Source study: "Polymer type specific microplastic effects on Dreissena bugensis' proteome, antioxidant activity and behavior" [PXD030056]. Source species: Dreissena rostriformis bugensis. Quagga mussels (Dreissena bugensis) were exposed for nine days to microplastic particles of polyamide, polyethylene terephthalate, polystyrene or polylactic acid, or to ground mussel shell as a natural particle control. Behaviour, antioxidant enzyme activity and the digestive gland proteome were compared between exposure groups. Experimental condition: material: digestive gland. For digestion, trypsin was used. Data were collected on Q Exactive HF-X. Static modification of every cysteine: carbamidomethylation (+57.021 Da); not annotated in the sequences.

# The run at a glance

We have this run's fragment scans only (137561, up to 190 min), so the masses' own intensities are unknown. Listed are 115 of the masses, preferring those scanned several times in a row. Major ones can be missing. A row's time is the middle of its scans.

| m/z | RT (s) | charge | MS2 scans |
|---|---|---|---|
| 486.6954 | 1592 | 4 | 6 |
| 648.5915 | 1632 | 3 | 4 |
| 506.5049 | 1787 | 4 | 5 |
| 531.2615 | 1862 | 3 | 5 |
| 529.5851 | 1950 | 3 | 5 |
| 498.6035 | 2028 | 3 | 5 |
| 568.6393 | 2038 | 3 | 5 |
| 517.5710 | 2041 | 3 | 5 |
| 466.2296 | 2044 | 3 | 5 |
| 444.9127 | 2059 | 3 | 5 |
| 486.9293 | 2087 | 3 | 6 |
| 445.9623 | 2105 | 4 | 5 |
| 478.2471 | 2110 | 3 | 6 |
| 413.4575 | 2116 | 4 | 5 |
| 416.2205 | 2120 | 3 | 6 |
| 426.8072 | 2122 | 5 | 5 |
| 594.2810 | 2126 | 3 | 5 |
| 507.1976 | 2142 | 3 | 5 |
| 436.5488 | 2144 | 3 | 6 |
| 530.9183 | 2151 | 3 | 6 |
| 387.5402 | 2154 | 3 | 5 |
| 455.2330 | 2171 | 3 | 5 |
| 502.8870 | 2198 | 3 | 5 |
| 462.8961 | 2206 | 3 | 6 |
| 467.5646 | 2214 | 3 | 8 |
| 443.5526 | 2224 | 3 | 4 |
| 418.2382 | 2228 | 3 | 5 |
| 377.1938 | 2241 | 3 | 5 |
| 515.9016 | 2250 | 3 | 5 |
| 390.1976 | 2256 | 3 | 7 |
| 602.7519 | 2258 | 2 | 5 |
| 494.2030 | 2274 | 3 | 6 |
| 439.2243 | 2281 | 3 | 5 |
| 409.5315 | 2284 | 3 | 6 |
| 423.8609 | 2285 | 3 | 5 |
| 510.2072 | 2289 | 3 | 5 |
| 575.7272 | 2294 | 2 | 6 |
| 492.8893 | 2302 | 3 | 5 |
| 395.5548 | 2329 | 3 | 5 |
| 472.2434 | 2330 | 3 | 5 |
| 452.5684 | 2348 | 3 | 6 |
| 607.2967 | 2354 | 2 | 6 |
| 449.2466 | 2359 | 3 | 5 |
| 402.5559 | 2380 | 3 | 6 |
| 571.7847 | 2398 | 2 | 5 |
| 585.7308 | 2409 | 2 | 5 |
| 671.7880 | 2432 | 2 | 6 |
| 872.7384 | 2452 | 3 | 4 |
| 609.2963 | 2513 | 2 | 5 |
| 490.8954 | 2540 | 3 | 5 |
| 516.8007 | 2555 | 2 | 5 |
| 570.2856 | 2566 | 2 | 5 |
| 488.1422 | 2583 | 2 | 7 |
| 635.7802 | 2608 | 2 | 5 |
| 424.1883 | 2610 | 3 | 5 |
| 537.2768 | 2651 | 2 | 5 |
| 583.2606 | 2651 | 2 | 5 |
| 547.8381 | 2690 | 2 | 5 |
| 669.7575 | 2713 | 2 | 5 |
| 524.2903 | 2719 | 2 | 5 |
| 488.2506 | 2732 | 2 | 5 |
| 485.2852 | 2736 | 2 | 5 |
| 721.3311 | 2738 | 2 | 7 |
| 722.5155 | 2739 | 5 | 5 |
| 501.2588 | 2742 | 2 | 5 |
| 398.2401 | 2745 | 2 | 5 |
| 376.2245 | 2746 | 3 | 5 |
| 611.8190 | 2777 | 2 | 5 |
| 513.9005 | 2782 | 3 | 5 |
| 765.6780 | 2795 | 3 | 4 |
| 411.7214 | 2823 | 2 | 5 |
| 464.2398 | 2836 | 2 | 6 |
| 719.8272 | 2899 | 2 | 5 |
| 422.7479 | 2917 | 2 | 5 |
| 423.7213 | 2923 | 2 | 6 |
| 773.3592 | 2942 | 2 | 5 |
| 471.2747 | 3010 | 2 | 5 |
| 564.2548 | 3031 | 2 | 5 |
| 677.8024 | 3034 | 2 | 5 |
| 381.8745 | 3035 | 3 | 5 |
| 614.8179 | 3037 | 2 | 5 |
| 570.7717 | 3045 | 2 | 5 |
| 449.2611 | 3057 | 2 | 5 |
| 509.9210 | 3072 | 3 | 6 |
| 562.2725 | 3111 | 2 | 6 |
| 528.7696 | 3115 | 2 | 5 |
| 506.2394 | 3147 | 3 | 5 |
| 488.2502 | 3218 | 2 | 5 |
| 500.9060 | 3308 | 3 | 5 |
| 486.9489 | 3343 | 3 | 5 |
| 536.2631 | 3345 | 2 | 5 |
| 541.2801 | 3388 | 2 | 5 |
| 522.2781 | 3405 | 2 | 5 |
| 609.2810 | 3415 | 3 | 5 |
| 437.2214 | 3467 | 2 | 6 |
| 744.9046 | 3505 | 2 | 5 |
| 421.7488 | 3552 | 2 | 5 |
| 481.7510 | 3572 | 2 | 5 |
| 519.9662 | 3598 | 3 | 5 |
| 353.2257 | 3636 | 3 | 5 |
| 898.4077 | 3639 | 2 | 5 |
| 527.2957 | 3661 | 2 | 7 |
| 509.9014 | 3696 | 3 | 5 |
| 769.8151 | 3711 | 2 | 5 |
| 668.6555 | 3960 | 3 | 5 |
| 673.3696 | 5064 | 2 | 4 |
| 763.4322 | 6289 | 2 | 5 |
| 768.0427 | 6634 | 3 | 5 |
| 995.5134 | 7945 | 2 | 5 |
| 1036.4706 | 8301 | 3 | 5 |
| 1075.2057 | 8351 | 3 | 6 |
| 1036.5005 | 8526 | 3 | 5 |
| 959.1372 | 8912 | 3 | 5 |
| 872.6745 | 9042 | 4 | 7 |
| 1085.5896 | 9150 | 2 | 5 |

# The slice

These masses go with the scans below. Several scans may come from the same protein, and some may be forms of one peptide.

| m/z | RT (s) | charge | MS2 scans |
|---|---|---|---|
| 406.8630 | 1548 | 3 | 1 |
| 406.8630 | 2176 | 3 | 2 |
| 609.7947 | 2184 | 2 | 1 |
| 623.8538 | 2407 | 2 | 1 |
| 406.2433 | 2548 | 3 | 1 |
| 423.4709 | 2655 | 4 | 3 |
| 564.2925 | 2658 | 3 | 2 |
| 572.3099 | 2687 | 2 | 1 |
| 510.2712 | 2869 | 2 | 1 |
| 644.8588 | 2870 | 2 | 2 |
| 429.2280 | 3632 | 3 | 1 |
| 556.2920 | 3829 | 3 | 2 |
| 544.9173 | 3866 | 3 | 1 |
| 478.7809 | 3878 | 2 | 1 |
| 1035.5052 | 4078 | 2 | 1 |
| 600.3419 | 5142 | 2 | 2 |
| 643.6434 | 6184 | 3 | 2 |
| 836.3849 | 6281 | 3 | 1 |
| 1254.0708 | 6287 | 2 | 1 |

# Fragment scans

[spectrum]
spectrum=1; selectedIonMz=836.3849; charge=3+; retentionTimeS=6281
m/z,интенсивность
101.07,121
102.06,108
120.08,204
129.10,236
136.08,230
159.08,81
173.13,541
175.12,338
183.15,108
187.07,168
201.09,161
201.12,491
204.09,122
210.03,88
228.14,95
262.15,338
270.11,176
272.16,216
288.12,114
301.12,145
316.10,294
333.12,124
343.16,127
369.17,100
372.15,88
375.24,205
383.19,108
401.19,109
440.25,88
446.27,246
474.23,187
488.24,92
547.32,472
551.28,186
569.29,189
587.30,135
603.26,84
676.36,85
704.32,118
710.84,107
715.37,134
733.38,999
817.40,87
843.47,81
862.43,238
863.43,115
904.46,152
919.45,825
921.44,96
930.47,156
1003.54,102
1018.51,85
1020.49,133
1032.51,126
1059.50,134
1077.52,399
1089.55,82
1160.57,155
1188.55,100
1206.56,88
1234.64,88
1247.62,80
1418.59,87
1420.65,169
Call: no confident match

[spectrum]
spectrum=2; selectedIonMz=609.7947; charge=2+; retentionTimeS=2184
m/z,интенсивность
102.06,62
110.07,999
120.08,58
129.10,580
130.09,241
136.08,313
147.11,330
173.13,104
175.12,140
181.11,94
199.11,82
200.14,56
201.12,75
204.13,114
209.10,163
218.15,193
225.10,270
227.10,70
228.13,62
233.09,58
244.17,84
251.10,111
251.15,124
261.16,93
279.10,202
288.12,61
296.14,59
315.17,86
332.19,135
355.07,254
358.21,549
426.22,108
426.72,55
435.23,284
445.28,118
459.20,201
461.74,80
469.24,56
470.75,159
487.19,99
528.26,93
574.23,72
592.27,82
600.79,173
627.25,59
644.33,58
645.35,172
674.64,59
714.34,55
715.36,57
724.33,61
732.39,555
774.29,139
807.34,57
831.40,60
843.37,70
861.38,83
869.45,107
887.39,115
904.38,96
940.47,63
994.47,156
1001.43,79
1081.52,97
Call: YDAHSAELNAK [strong, 90%]
Annotation: immonium E 102.06; immonium H 110.07; y1-18 129.10; y1-17 130.09; immonium Y 136.08; y1 147.11; internal-AH-28 181.11; y2-18 200.14; y2-17 201.12; internal-AH 209.10; y2 218.15; internal-HS 225.10; internal-LN 228.13; a2 251.10; b2 279.10; internal-SAE 288.12; internal-AHS 296.14; y3-17 315.17; y3 332.19; y8-18^2 426.22; y8-17^2 426.72; y8^2 435.23; y4 445.28; y9-18^2 461.74; y9^2 470.75; y10^2 528.26; b5 574.23; parent-18^2 600.79; b6-18 627.25; y6 645.35; y7-17 715.36; y7 732.39; y8 869.45; b8 887.39; b9 1001.43

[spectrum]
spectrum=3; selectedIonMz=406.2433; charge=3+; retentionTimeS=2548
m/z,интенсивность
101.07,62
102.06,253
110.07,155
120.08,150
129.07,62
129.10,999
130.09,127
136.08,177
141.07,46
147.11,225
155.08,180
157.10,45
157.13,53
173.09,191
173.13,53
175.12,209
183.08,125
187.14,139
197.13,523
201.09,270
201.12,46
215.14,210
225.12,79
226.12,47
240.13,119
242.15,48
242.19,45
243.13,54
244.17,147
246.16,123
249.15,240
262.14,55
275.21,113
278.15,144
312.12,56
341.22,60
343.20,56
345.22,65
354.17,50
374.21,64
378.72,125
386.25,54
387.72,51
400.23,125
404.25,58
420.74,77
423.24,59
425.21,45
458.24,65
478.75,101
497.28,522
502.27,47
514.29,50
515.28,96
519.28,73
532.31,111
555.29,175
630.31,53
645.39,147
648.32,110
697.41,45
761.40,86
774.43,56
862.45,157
Call: LKITLEEKDK [strong, 90%]
Annotation: immonium E 102.06; y1-18 129.10; y1-17 130.09; y1 147.11; b2 242.19; y2 262.14; y4 519.28; y5-18 630.31; y5 648.32; y6 761.40; y7 862.45
Looks chimeric with: ELEAELQEKK (3+, m/z 406.22): b2 243.13; y2 275.21; y3 404.25; y4 532.31; y5 645.39; y6 774.43

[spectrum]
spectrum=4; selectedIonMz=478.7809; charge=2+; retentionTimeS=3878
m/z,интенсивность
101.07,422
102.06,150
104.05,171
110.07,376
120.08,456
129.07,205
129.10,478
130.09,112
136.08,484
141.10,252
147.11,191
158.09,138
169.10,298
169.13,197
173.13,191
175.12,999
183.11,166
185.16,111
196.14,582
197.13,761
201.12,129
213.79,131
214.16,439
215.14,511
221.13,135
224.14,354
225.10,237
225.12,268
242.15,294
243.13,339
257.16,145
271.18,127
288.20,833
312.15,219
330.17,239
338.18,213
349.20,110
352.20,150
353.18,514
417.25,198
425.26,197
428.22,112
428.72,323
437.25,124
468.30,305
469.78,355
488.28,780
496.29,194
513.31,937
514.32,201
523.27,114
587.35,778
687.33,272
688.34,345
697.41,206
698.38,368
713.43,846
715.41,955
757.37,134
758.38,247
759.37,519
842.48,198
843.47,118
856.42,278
Call: QLQVAELR [very strong, 99%]
Annotation: a1 101.07; immonium E 102.06; y1-17 158.09; y1 175.12; a2 214.16; b2-18 224.14; b2-17 225.12; b2 242.15; y2-17 271.18; y2 288.20; y6-18^2 349.20; b3-18 352.20; b3-17 353.18; y3 417.25; parent-18^2 469.78; y4 488.28; y5 587.35; y6-17 698.38; y6 715.41

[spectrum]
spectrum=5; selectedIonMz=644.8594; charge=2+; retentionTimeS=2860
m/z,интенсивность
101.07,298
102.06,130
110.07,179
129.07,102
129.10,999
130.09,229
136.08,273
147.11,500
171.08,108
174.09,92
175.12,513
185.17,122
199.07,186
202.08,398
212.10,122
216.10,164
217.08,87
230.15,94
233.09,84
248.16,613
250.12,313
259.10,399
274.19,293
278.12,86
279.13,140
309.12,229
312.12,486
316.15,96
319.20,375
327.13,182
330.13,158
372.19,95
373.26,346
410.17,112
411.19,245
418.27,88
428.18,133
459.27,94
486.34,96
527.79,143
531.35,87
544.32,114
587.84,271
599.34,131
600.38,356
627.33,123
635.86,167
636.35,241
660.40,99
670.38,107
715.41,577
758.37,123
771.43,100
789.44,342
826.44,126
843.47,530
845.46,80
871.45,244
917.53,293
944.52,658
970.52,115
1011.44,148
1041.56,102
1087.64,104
Call: NSGLKEELVATK [very strong, 99%]
Annotation: immonium E 102.06; y1-18 129.10; y1-17 130.09; y1 147.11; a2 174.09; b2 202.08; y2-18 230.15; y2 248.16; b3 259.10; y3 319.20; b4 372.19; y4 418.27; y8^2 459.27; y5 531.35; y10^2 544.32; y11^2 587.84; parent-18^2 635.86; parent-17^2 636.35; y6 660.40; b7 758.37; y7-18 771.43; y7 789.44; b8 871.45; y8 917.53; b9 970.52; b10 1041.56; y10 1087.64
Looks chimeric with: ESQTQDNIVVR (2+, m/z 644.83): y1 175.12; b2 217.08; y2 274.19; y3 373.26; y4 486.34; y5 600.38; y6 715.41; y7 843.47; y8 944.52

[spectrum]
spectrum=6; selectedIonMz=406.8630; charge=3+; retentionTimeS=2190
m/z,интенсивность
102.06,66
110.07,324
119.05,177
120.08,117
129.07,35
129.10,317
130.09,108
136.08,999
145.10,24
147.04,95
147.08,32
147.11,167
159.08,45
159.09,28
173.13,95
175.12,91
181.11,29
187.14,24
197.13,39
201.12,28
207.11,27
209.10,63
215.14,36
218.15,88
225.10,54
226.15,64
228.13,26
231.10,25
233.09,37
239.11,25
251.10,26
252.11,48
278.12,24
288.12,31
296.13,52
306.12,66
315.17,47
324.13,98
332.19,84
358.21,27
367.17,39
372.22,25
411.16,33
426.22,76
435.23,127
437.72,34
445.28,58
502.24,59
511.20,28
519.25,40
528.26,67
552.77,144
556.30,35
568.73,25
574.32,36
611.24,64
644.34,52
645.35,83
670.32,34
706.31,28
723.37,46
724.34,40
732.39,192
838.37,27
The same neutral mass as scan 2, at another charge and at about the same time. Shared peaks include scan 2's y1, y2, y3, y4, y6, y7, y8^2 and y10^2.
Call: YDAHSAELNAK [very strong, 99%]
Annotation: immonium E 102.06; immonium H 110.07; y1-18 129.10; y1-17 130.09; immonium Y 136.08; y1 147.11; internal-SA 159.08; internal-AH-28 181.11; y2-17 201.12; internal-AH 209.10; y2 218.15; internal-HS 225.10; internal-LN 228.13; a2 251.10; internal-SAE 288.12; internal-AHS 296.13; y3-17 315.17; internal-DAH 324.13; y3 332.19; internal-AHSA 367.17; internal-DAHS 411.16; y8-18^2 426.22; y8^2 435.23; y4 445.28; y10-18^2 519.25; y10^2 528.26; y5 574.32; y6 645.35; y7 732.39

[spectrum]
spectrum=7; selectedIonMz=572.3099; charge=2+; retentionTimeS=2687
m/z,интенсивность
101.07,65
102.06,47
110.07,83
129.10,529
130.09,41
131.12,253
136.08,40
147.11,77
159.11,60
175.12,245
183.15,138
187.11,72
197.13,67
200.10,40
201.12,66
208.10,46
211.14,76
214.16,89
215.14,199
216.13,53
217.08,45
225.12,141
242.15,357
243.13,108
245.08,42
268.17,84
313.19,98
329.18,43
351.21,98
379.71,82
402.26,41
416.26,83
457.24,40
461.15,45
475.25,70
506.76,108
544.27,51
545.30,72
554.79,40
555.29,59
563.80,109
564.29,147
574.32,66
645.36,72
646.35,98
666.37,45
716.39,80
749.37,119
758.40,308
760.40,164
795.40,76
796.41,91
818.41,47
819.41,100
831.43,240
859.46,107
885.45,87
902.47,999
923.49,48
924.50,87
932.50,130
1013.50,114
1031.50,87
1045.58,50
Call: LQAANTELQR [very strong, 99%]
Annotation: immonium Q 101.07; immonium E 102.06; y1 175.12; internal-QA 200.10; a2 214.16; b2-17 225.12; b2 242.15; b3 313.19; y3 416.26; y9-18^2 506.76; y4 545.30; parent-17^2 563.80; y5 646.35; y6 760.40; y7 831.43; y8-17 885.45; y8 902.47; y9-17 1013.50
Looks chimeric with: IEGEAAVEQAK (2+, m/z 572.79): y1 147.11; b2 243.13; y4 475.25; y5 574.32; y6 645.36; y7 716.39; y10 1031.50

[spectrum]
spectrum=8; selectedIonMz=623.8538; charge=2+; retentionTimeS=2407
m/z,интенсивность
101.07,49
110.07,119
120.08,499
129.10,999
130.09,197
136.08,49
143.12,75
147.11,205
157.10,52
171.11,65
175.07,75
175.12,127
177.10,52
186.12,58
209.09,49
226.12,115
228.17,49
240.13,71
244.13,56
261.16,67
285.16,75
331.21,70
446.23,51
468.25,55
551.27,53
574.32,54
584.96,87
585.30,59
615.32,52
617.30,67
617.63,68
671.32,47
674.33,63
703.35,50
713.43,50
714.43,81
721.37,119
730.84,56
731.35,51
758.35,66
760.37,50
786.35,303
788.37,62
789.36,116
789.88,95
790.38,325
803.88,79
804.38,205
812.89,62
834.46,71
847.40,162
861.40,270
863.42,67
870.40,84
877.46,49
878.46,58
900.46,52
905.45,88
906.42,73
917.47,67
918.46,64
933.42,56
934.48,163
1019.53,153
Call: VKNALGLTSSEK [strong, 90%]
Annotation: y1-18 129.10; y1-17 130.09; y1 147.11; b2 228.17; y5 551.27; y11^2 574.32; y7 721.37; y8 834.46; y10 1019.53

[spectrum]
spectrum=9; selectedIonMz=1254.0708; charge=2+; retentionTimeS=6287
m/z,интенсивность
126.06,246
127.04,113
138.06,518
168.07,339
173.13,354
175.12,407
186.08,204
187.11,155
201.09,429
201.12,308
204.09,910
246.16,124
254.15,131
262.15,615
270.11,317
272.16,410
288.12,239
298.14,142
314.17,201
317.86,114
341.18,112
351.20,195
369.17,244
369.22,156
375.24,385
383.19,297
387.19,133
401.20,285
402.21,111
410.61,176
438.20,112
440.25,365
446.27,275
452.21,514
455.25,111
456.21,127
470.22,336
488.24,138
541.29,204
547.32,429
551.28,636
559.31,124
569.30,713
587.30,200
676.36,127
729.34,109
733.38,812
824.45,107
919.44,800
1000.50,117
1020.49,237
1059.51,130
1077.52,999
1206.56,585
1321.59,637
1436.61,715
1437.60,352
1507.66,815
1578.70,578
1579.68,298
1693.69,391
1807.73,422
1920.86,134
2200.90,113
Call: none found

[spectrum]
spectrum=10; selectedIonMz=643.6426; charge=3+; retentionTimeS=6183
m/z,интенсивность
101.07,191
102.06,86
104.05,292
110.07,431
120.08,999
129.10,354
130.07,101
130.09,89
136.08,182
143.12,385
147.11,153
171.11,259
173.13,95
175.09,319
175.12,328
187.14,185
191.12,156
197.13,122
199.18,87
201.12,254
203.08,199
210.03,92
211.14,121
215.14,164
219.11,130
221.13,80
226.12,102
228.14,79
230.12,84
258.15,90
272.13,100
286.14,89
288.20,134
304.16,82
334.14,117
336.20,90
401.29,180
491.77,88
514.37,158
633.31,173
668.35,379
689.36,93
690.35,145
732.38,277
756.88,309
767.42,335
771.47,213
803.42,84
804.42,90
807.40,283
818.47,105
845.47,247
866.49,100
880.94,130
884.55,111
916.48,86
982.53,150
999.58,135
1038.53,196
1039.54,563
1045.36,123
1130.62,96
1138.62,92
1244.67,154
Call: MAESEHNMDLEQILIR [very strong, 99%]
Annotation: immonium Q 101.07; immonium E 102.06; immonium M 104.05; immonium H 110.07; a2 175.09; y1 175.12; b2 203.08; y2 288.20; y3 401.29; y4 514.37; y6 771.47; y7 884.55; y8 999.58; b9 1045.36; y9 1130.62; y10 1244.67

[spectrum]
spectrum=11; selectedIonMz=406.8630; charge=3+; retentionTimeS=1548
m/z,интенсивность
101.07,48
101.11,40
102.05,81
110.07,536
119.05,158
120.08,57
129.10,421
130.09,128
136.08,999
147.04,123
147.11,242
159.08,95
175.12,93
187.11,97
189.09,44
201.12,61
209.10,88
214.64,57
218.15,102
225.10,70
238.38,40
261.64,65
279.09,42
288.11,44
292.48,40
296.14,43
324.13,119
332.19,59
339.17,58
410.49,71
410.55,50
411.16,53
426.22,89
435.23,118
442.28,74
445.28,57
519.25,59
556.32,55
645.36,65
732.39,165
Same precursor as scan 6, but 11 min earlier. The peaks in common include scan 6's y1, y2, y3, y4, y6, y7 and y8^2.
Call: YDAHSAELNAK [very strong, 99%]
Annotation: immonium K 101.11; immonium E 102.05; immonium H 110.07; y1-18 129.10; y1-17 130.09; immonium Y 136.08; y1 147.11; internal-SA 159.08; y2-17 201.12; internal-AH 209.10; y2 218.15; internal-HS 225.10; b2 279.09; internal-AHS 296.14; internal-DAH 324.13; y3 332.19; internal-DAHS 411.16; y8-18^2 426.22; y8^2 435.23; y4 445.28; y10-18^2 519.25; y6 645.36; y7 732.39

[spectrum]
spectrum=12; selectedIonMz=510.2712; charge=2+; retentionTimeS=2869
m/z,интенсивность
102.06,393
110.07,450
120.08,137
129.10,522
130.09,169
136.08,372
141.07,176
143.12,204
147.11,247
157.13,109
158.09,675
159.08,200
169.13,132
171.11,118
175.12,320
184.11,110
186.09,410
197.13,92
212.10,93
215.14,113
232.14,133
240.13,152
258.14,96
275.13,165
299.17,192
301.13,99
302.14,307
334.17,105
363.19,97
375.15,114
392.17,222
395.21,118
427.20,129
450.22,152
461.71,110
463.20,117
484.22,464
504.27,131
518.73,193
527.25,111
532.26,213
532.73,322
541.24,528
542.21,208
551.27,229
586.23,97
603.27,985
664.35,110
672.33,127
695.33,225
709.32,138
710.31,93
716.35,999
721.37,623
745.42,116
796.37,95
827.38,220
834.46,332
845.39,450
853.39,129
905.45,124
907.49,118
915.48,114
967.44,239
Against scan 8, the neutral mass is about 227.17 Da lighter. The peaks in common include that scan's y1, y5, y7 and y8.
Call: NALGLTSSEK [very strong, 99%]
Annotation: immonium E 102.06; y1-18 129.10; y1-17 130.09; y1 147.11; a2 158.09; b2 186.09; y2-18 258.14; b3 299.17; y3 363.19; y4 450.22; y5 551.27; y6 664.35; y7 721.37; y8 834.46

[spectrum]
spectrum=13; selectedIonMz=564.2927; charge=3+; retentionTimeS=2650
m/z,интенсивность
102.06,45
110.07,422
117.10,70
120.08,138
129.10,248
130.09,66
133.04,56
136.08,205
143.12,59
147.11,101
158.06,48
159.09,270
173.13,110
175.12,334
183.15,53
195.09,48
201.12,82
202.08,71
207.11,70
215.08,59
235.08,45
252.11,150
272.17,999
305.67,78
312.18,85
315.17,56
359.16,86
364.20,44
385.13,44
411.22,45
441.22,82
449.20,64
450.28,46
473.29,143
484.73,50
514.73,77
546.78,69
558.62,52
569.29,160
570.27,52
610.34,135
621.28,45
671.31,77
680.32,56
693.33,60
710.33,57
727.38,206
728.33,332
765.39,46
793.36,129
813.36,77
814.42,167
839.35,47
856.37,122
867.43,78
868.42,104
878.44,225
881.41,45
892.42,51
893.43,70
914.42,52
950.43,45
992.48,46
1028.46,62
Call: HIRDETESLHNALR [strong, 90%]
Annotation: immonium E 102.06; immonium H 110.07; y1 175.12; y5^2 305.67; b7^2 441.22; y4 473.29; b8^2 484.73; parent-17^3 558.62; y5 610.34; b12-18^2 693.33; b7 881.41; b8-18 950.43

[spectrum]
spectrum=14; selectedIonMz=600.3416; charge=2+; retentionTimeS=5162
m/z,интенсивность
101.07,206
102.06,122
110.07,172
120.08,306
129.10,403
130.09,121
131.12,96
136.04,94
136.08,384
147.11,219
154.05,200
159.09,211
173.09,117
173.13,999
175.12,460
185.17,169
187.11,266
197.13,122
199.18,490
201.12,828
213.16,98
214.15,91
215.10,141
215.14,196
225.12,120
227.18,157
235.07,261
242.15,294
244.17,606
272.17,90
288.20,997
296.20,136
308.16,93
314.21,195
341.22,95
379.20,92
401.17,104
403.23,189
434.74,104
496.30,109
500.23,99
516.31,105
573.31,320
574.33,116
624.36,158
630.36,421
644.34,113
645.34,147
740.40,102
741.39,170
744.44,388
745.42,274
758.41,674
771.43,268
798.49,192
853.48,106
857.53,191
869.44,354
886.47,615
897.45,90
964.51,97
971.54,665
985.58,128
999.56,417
Call: SLLQQNIDLR [very strong, 99%]
Annotation: immonium Q 101.07; a2 173.13; y1 175.12; internal-LL-28 199.18; b2 201.12; internal-LQ-28 214.15; internal-LL 227.18; internal-LQ 242.15; y2 288.20; b3-18 296.20; b3 314.21; y3 403.23; y7-18^2 434.74; y4 516.31; y5 630.36; y6-18 740.40; y6-17 741.39; y6 758.41; y7-17 869.44; y7 886.47; y8 999.56

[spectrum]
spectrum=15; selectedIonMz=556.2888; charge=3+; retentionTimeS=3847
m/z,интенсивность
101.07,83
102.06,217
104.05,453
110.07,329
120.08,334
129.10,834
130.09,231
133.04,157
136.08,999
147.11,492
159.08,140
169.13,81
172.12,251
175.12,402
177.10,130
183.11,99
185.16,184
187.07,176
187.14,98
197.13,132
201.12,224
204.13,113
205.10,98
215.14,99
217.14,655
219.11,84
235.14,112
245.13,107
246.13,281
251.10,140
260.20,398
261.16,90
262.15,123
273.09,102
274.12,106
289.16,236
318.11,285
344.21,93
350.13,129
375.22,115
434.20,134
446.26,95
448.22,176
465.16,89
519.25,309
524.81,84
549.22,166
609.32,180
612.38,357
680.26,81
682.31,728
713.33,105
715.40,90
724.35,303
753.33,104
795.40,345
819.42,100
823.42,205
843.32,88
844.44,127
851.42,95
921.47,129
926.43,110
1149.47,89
Call: KKTEDLEVDYADLK [very strong, 99%]
Annotation: immonium E 102.06; b2^2 129.10; y1-17 130.09; immonium Y 136.08; y1 147.11; b4-18^2 235.14; y2 260.20; internal-DYA 350.13; y3 375.22; y4 446.26; internal-DYAD 465.16; y5 609.32; b6 715.40; y6 724.35; y7 823.42; b7 844.44
Looks chimeric with: DAMLYAGESR (2+, m/z 556.75): y1 175.12; b2 187.07; y2 262.15; b3 318.11; y4 448.22; y5 519.25; y6 682.31; y7 795.40; y8 926.43

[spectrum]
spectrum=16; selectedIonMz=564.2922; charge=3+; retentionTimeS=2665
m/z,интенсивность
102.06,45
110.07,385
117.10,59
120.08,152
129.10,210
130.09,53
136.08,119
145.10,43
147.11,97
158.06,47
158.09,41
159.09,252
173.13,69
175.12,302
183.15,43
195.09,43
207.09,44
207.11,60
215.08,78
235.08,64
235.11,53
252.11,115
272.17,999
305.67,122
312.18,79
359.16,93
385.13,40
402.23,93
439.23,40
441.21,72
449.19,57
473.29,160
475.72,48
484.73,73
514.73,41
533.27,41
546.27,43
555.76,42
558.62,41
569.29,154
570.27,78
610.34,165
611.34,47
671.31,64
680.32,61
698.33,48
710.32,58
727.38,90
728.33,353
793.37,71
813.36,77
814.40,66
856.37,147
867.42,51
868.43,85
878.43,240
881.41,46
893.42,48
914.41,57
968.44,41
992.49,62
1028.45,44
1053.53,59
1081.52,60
Same precursor as scan 13 and at about the same time. Recurring here: scan 13's b7, b7^2, b8^2, y1, y4, y5 and y5^2.
Call: HIRDETESLHNALR [strong, 90%]
Annotation: immonium E 102.06; immonium H 110.07; y1-17 158.09; y1 175.12; y5^2 305.67; b7^2 441.21; y4 473.29; b8-18^2 475.72; b8^2 484.73; parent-17^3 558.62; y5 610.34; b7 881.41; b8 968.44; a9 1053.53; b9 1081.52

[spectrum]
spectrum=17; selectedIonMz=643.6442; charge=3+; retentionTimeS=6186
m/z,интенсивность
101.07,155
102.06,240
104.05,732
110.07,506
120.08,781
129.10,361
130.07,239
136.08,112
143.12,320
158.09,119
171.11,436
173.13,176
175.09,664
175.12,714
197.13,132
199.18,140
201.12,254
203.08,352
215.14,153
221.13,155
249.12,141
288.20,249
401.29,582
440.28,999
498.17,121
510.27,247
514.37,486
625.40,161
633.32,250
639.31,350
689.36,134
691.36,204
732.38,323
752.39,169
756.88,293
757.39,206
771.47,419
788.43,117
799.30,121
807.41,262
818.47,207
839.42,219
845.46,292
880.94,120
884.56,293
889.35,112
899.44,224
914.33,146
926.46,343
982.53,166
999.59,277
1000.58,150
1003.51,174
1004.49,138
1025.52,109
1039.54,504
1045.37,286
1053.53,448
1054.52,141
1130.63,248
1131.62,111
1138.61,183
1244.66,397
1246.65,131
The same precursor as scan 10 and at about the same time. Recurring here: scan 10's y2, y3, y4, y6, y7, y8, y9 and y10.
Call: MAESEHNMDLEQILIR [very strong, 99%]
Annotation: immonium Q 101.07; immonium E 102.06; immonium M 104.05; immonium H 110.07; y1-17 158.09; a2 175.09; y1 175.12; b2 203.08; y2 288.20; y3 401.29; internal-HNMD 498.17; y4 514.37; y5-17 625.40; y11^2 691.36; y6 771.47; b7 799.30; y7 884.56; y15^2 899.44; y8 999.59; b9 1045.37; y9 1130.63; y10 1244.66

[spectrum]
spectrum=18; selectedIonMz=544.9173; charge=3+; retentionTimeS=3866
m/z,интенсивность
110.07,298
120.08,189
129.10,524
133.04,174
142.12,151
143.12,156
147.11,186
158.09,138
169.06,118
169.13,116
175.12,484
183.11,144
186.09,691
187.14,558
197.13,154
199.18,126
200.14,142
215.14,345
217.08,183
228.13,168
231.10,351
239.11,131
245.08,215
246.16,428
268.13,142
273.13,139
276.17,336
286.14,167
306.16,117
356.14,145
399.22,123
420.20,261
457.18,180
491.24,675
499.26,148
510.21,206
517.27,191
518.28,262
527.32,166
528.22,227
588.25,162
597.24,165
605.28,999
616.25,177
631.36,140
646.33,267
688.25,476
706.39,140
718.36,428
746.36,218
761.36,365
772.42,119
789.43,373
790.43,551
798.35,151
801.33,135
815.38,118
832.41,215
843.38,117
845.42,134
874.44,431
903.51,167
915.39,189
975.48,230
Call: SMHTACLNLNANMR [very strong, 99%]
Annotation: immonium H 110.07; immonium C(cam) 133.04; y1-17 158.09; y1 175.12; y2 306.16; b3 356.14; y3 420.20; b4 457.18; y4 491.24; b5-18 510.21; b5 528.22; y5-17 588.25; y5 605.28; b6 688.25; y6 718.36; b7 801.33; y7-17 815.38; y7 832.41; b8 915.39

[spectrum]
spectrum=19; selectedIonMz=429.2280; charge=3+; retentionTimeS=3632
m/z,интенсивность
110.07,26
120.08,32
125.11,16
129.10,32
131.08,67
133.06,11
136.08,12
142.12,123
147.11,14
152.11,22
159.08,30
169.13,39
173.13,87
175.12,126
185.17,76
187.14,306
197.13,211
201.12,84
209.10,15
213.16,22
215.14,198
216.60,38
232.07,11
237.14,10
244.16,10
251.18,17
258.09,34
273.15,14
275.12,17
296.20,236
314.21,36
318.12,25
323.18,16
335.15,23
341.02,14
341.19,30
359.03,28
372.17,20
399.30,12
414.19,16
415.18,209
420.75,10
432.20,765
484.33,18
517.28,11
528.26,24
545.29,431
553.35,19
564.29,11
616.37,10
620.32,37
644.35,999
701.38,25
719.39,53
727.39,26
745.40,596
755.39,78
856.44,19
Call: SASLAHVNSMLR [strong, 90%]
Annotation: immonium H 110.07; a2 131.08; b2 159.08; y1 175.12; y5 620.32; y6-18 701.38; y6 719.39; y7 856.44

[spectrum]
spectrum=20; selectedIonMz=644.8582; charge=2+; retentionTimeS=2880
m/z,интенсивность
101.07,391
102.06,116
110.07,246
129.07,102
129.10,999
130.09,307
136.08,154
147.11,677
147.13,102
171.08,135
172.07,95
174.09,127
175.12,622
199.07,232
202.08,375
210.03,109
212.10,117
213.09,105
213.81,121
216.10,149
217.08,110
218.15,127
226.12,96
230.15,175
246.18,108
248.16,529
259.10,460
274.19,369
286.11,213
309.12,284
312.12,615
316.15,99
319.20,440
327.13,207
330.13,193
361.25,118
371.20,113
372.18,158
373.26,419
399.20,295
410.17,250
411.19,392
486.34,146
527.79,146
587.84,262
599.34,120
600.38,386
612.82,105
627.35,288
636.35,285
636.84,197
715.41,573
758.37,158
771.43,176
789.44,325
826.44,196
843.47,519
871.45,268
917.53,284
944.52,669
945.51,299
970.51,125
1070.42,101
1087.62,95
Same precursor as scan 5 and at about the same time. Shared peaks include that scan's b9, y1, y2, y3, y7, y8, y10 and y11^2.
Call: NSGLKEELVATK [very strong, 99%]
Annotation: immonium E 102.06; y1-18 129.10; y1-17 130.09; y1 147.11; a2 174.09; b2 202.08; y2-18 230.15; y2 248.16; b3 259.10; y3 319.20; b4 372.18; y11^2 587.84; parent-17^2 636.35; b7 758.37; y7-18 771.43; y7 789.44; b8 871.45; y8 917.53; b9 970.51; y10 1087.62
Looks chimeric with: ESQTQDNIVVR (2+, m/z 644.83): y1 175.12; b2 217.08; y2 274.19; y3 373.26; y4 486.34; y5 600.38; y6 715.41; y7 843.47; y8 944.52

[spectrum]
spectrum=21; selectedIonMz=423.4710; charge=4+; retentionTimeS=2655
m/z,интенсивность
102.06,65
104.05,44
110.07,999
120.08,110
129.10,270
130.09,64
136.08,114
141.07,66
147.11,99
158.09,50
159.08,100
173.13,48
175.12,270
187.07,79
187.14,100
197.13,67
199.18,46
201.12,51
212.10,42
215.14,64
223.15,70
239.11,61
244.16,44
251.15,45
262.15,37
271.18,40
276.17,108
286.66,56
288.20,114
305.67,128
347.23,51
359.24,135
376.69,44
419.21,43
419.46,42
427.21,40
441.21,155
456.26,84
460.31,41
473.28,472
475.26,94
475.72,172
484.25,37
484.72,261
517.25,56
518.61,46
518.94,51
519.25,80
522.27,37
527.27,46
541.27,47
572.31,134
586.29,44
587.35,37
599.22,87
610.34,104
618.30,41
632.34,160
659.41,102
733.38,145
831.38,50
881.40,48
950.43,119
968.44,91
Same neutral mass as scan 16, in a different charge state and at about the same time. Recurring here: scan 16's b7, b7^2, b8, b8^2, y1, y4, y5 and y5^2.
Call: HIRDETESLHNALR [very strong, 99%]
Annotation: immonium E 102.06; immonium H 110.07; y1-17 158.09; internal-SL-28 173.13; y1 175.12; internal-SL 201.12; a2 223.15; b2 251.15; y2-17 271.18; y2 288.20; y5^2 305.67; y3 359.24; b6^2 376.69; parent-17^4 419.21; parent-17^4 isotope 419.46; b7^2 441.21; y4-17 456.26; y4 473.28; b8-18^2 475.72; b8^2 484.72; y13^3 518.61; y13^3 isotope 518.94; b4 522.27; b9^2 541.27; y5 610.34; b7 881.40; b8-18 950.43; b8 968.44

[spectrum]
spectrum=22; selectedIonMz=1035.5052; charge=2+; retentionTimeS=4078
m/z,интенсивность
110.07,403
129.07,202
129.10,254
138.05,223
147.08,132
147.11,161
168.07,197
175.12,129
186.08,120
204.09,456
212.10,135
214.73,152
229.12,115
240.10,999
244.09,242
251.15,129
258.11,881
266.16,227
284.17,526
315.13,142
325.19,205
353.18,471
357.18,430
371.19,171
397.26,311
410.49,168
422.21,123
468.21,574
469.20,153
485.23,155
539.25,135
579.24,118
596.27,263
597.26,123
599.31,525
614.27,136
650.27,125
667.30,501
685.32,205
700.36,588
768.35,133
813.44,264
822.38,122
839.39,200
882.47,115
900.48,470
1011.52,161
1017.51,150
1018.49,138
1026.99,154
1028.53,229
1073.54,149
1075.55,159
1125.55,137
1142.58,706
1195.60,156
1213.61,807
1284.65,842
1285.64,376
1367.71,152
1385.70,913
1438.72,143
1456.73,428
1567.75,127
Call: EQLDQATAANQSLTSDIHK [very strong, 99%]
Annotation: immonium H 110.07; y1-18 129.10; y1 147.11; internal-LD 229.12; b2-18 240.10; internal-DQ 244.09; internal-IH 251.15; b2 258.11; y2-18 266.16; y2 284.17; internal-DQA 315.13; b3-18 353.18; internal-QLD 357.18; b3 371.19; y3 397.26; b4-18 468.21; internal-QLDQ 485.23; b5-18 596.27; b5-17 597.26; y5 599.31; b5 614.27; b6-18 667.30; b6 685.32; y6 700.36; b7-18 768.35; y7 813.44; b8-18 839.39; y8-18 882.47; y8 900.48; y9-17 1011.52; parent-17^2 1026.99; y9 1028.53; y10-17 1125.55; y10 1142.58; y11-18 1195.60; y11 1213.61; y12 1284.65; y13-18 1367.71; y13 1385.70; y14-18 1438.72; y14 1456.73; y15-17 1567.75

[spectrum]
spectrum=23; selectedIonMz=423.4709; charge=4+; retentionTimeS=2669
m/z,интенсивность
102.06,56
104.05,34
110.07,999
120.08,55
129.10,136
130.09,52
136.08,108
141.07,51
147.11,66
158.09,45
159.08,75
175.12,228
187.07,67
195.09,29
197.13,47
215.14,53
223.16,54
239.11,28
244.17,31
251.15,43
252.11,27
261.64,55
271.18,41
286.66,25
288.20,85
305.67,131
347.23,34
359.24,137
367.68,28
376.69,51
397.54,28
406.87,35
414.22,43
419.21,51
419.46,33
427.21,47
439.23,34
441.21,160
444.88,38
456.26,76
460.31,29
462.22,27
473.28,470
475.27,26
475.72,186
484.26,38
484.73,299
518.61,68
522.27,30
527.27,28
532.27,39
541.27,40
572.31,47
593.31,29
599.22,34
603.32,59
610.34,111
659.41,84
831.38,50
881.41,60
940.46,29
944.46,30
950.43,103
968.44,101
Same neutral mass as scan 16, in a different charge state and at about the same time. The peaks in common include that scan's b7, b7^2, b8, b8^2, y1, y4, y5 and y5^2.
Call: HIRDETESLHNALR [very strong, 99%]
Annotation: immonium E 102.06; immonium H 110.07; y1-17 158.09; y1 175.12; a2 223.16; b2 251.15; internal-HN 252.11; b4^2 261.64; y2-17 271.18; y2 288.20; y5^2 305.67; y3 359.24; b6-18^2 367.68; b6^2 376.69; b10^3 406.87; parent-17^4 419.21; parent-17^4 isotope 419.46; b7^2 441.21; b11^3 444.88; y4-17 456.26; y4 473.28; b8-18^2 475.72; b8^2 484.73; y13^3 518.61; b9-18^2 532.27; b9^2 541.27; y5-17 593.31; y5 610.34; b7 881.41; b8-18 950.43; b8 968.44

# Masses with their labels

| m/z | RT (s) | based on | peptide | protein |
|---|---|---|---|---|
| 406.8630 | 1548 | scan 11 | YDAHSAELNAK | Rootletin-like coiled-coil domain-containing protein (A0A9D4GJU7) |
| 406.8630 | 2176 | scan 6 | YDAHSAELNAK | Rootletin-like coiled-coil domain-containing protein (A0A9D4GJU7) |
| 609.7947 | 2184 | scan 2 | YDAHSAELNAK | Rootletin-like coiled-coil domain-containing protein (A0A9D4GJU7) |
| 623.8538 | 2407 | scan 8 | VKNALGLTSSEK | Rootletin-like coiled-coil domain-containing protein (A0A9D4GJU7) |
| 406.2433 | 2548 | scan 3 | LKITLEEKDK | Rootletin-like coiled-coil domain-containing protein (A0A9D4GJU7) |
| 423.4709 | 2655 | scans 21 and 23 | HIRDETESLHNALR | Rootletin-like coiled-coil domain-containing protein (A0A9D4GJU7) |
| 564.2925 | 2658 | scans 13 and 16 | HIRDETESLHNALR | Rootletin-like coiled-coil domain-containing protein (A0A9D4GJU7) |
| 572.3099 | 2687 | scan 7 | LQAANTELQR | Rootletin-like coiled-coil domain-containing protein (A0A9D4GJU7) |
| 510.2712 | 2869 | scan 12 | NALGLTSSEK | Rootletin-like coiled-coil domain-containing protein (A0A9D4GJU7) |
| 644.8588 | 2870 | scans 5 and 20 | NSGLKEELVATK | Rootletin-like coiled-coil domain-containing protein (A0A9D4GJU7) |
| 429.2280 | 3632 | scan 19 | SASLAHVNSMLR | Rootletin-like coiled-coil domain-containing protein (A0A9D4GJU7) |
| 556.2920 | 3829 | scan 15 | KKTEDLEVDYADLK | Rootletin-like coiled-coil domain-containing protein (A0A9D4GJU7) |
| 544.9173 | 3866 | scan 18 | SMHTACLNLNANMR | Rootletin-like coiled-coil domain-containing protein (A0A9D4GJU7) |
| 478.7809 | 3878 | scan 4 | QLQVAELR | Rootletin-like coiled-coil domain-containing protein (A0A9D4GJU7) |
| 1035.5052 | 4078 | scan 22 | EQLDQATAANQSLTSDIHK | Rootletin-like coiled-coil domain-containing protein (A0A9D4GJU7) |
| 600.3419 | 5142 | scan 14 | SLLQQNIDLR | Rootletin-like coiled-coil domain-containing protein (A0A9D4GJU7) |
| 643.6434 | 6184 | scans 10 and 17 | MAESEHNMDLEQILIR | Rootletin-like coiled-coil domain-containing protein (A0A9D4GJU7) |
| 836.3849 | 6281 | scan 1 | unlabelled | - |
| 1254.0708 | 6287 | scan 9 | unlabelled | - |

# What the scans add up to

- Scans 2, 3, 4, 5, 6, 7, 8, 10, 11, 12, 13, 14, 15, 16, 17, 18, 19, 20, 21, 22 and 23: 14 peptides of Rootletin-like coiled-coil domain-containing protein (DPMN_119769, A0A9D4GJU7, Dreissena polymorpha). These scans cover residues 33-42, 82-95, 118-133, 141-171, 246-259, 297-307, 318-327, 359-372, 442-449, 504-515, 539-548 and 585-596 of its 1638 residues.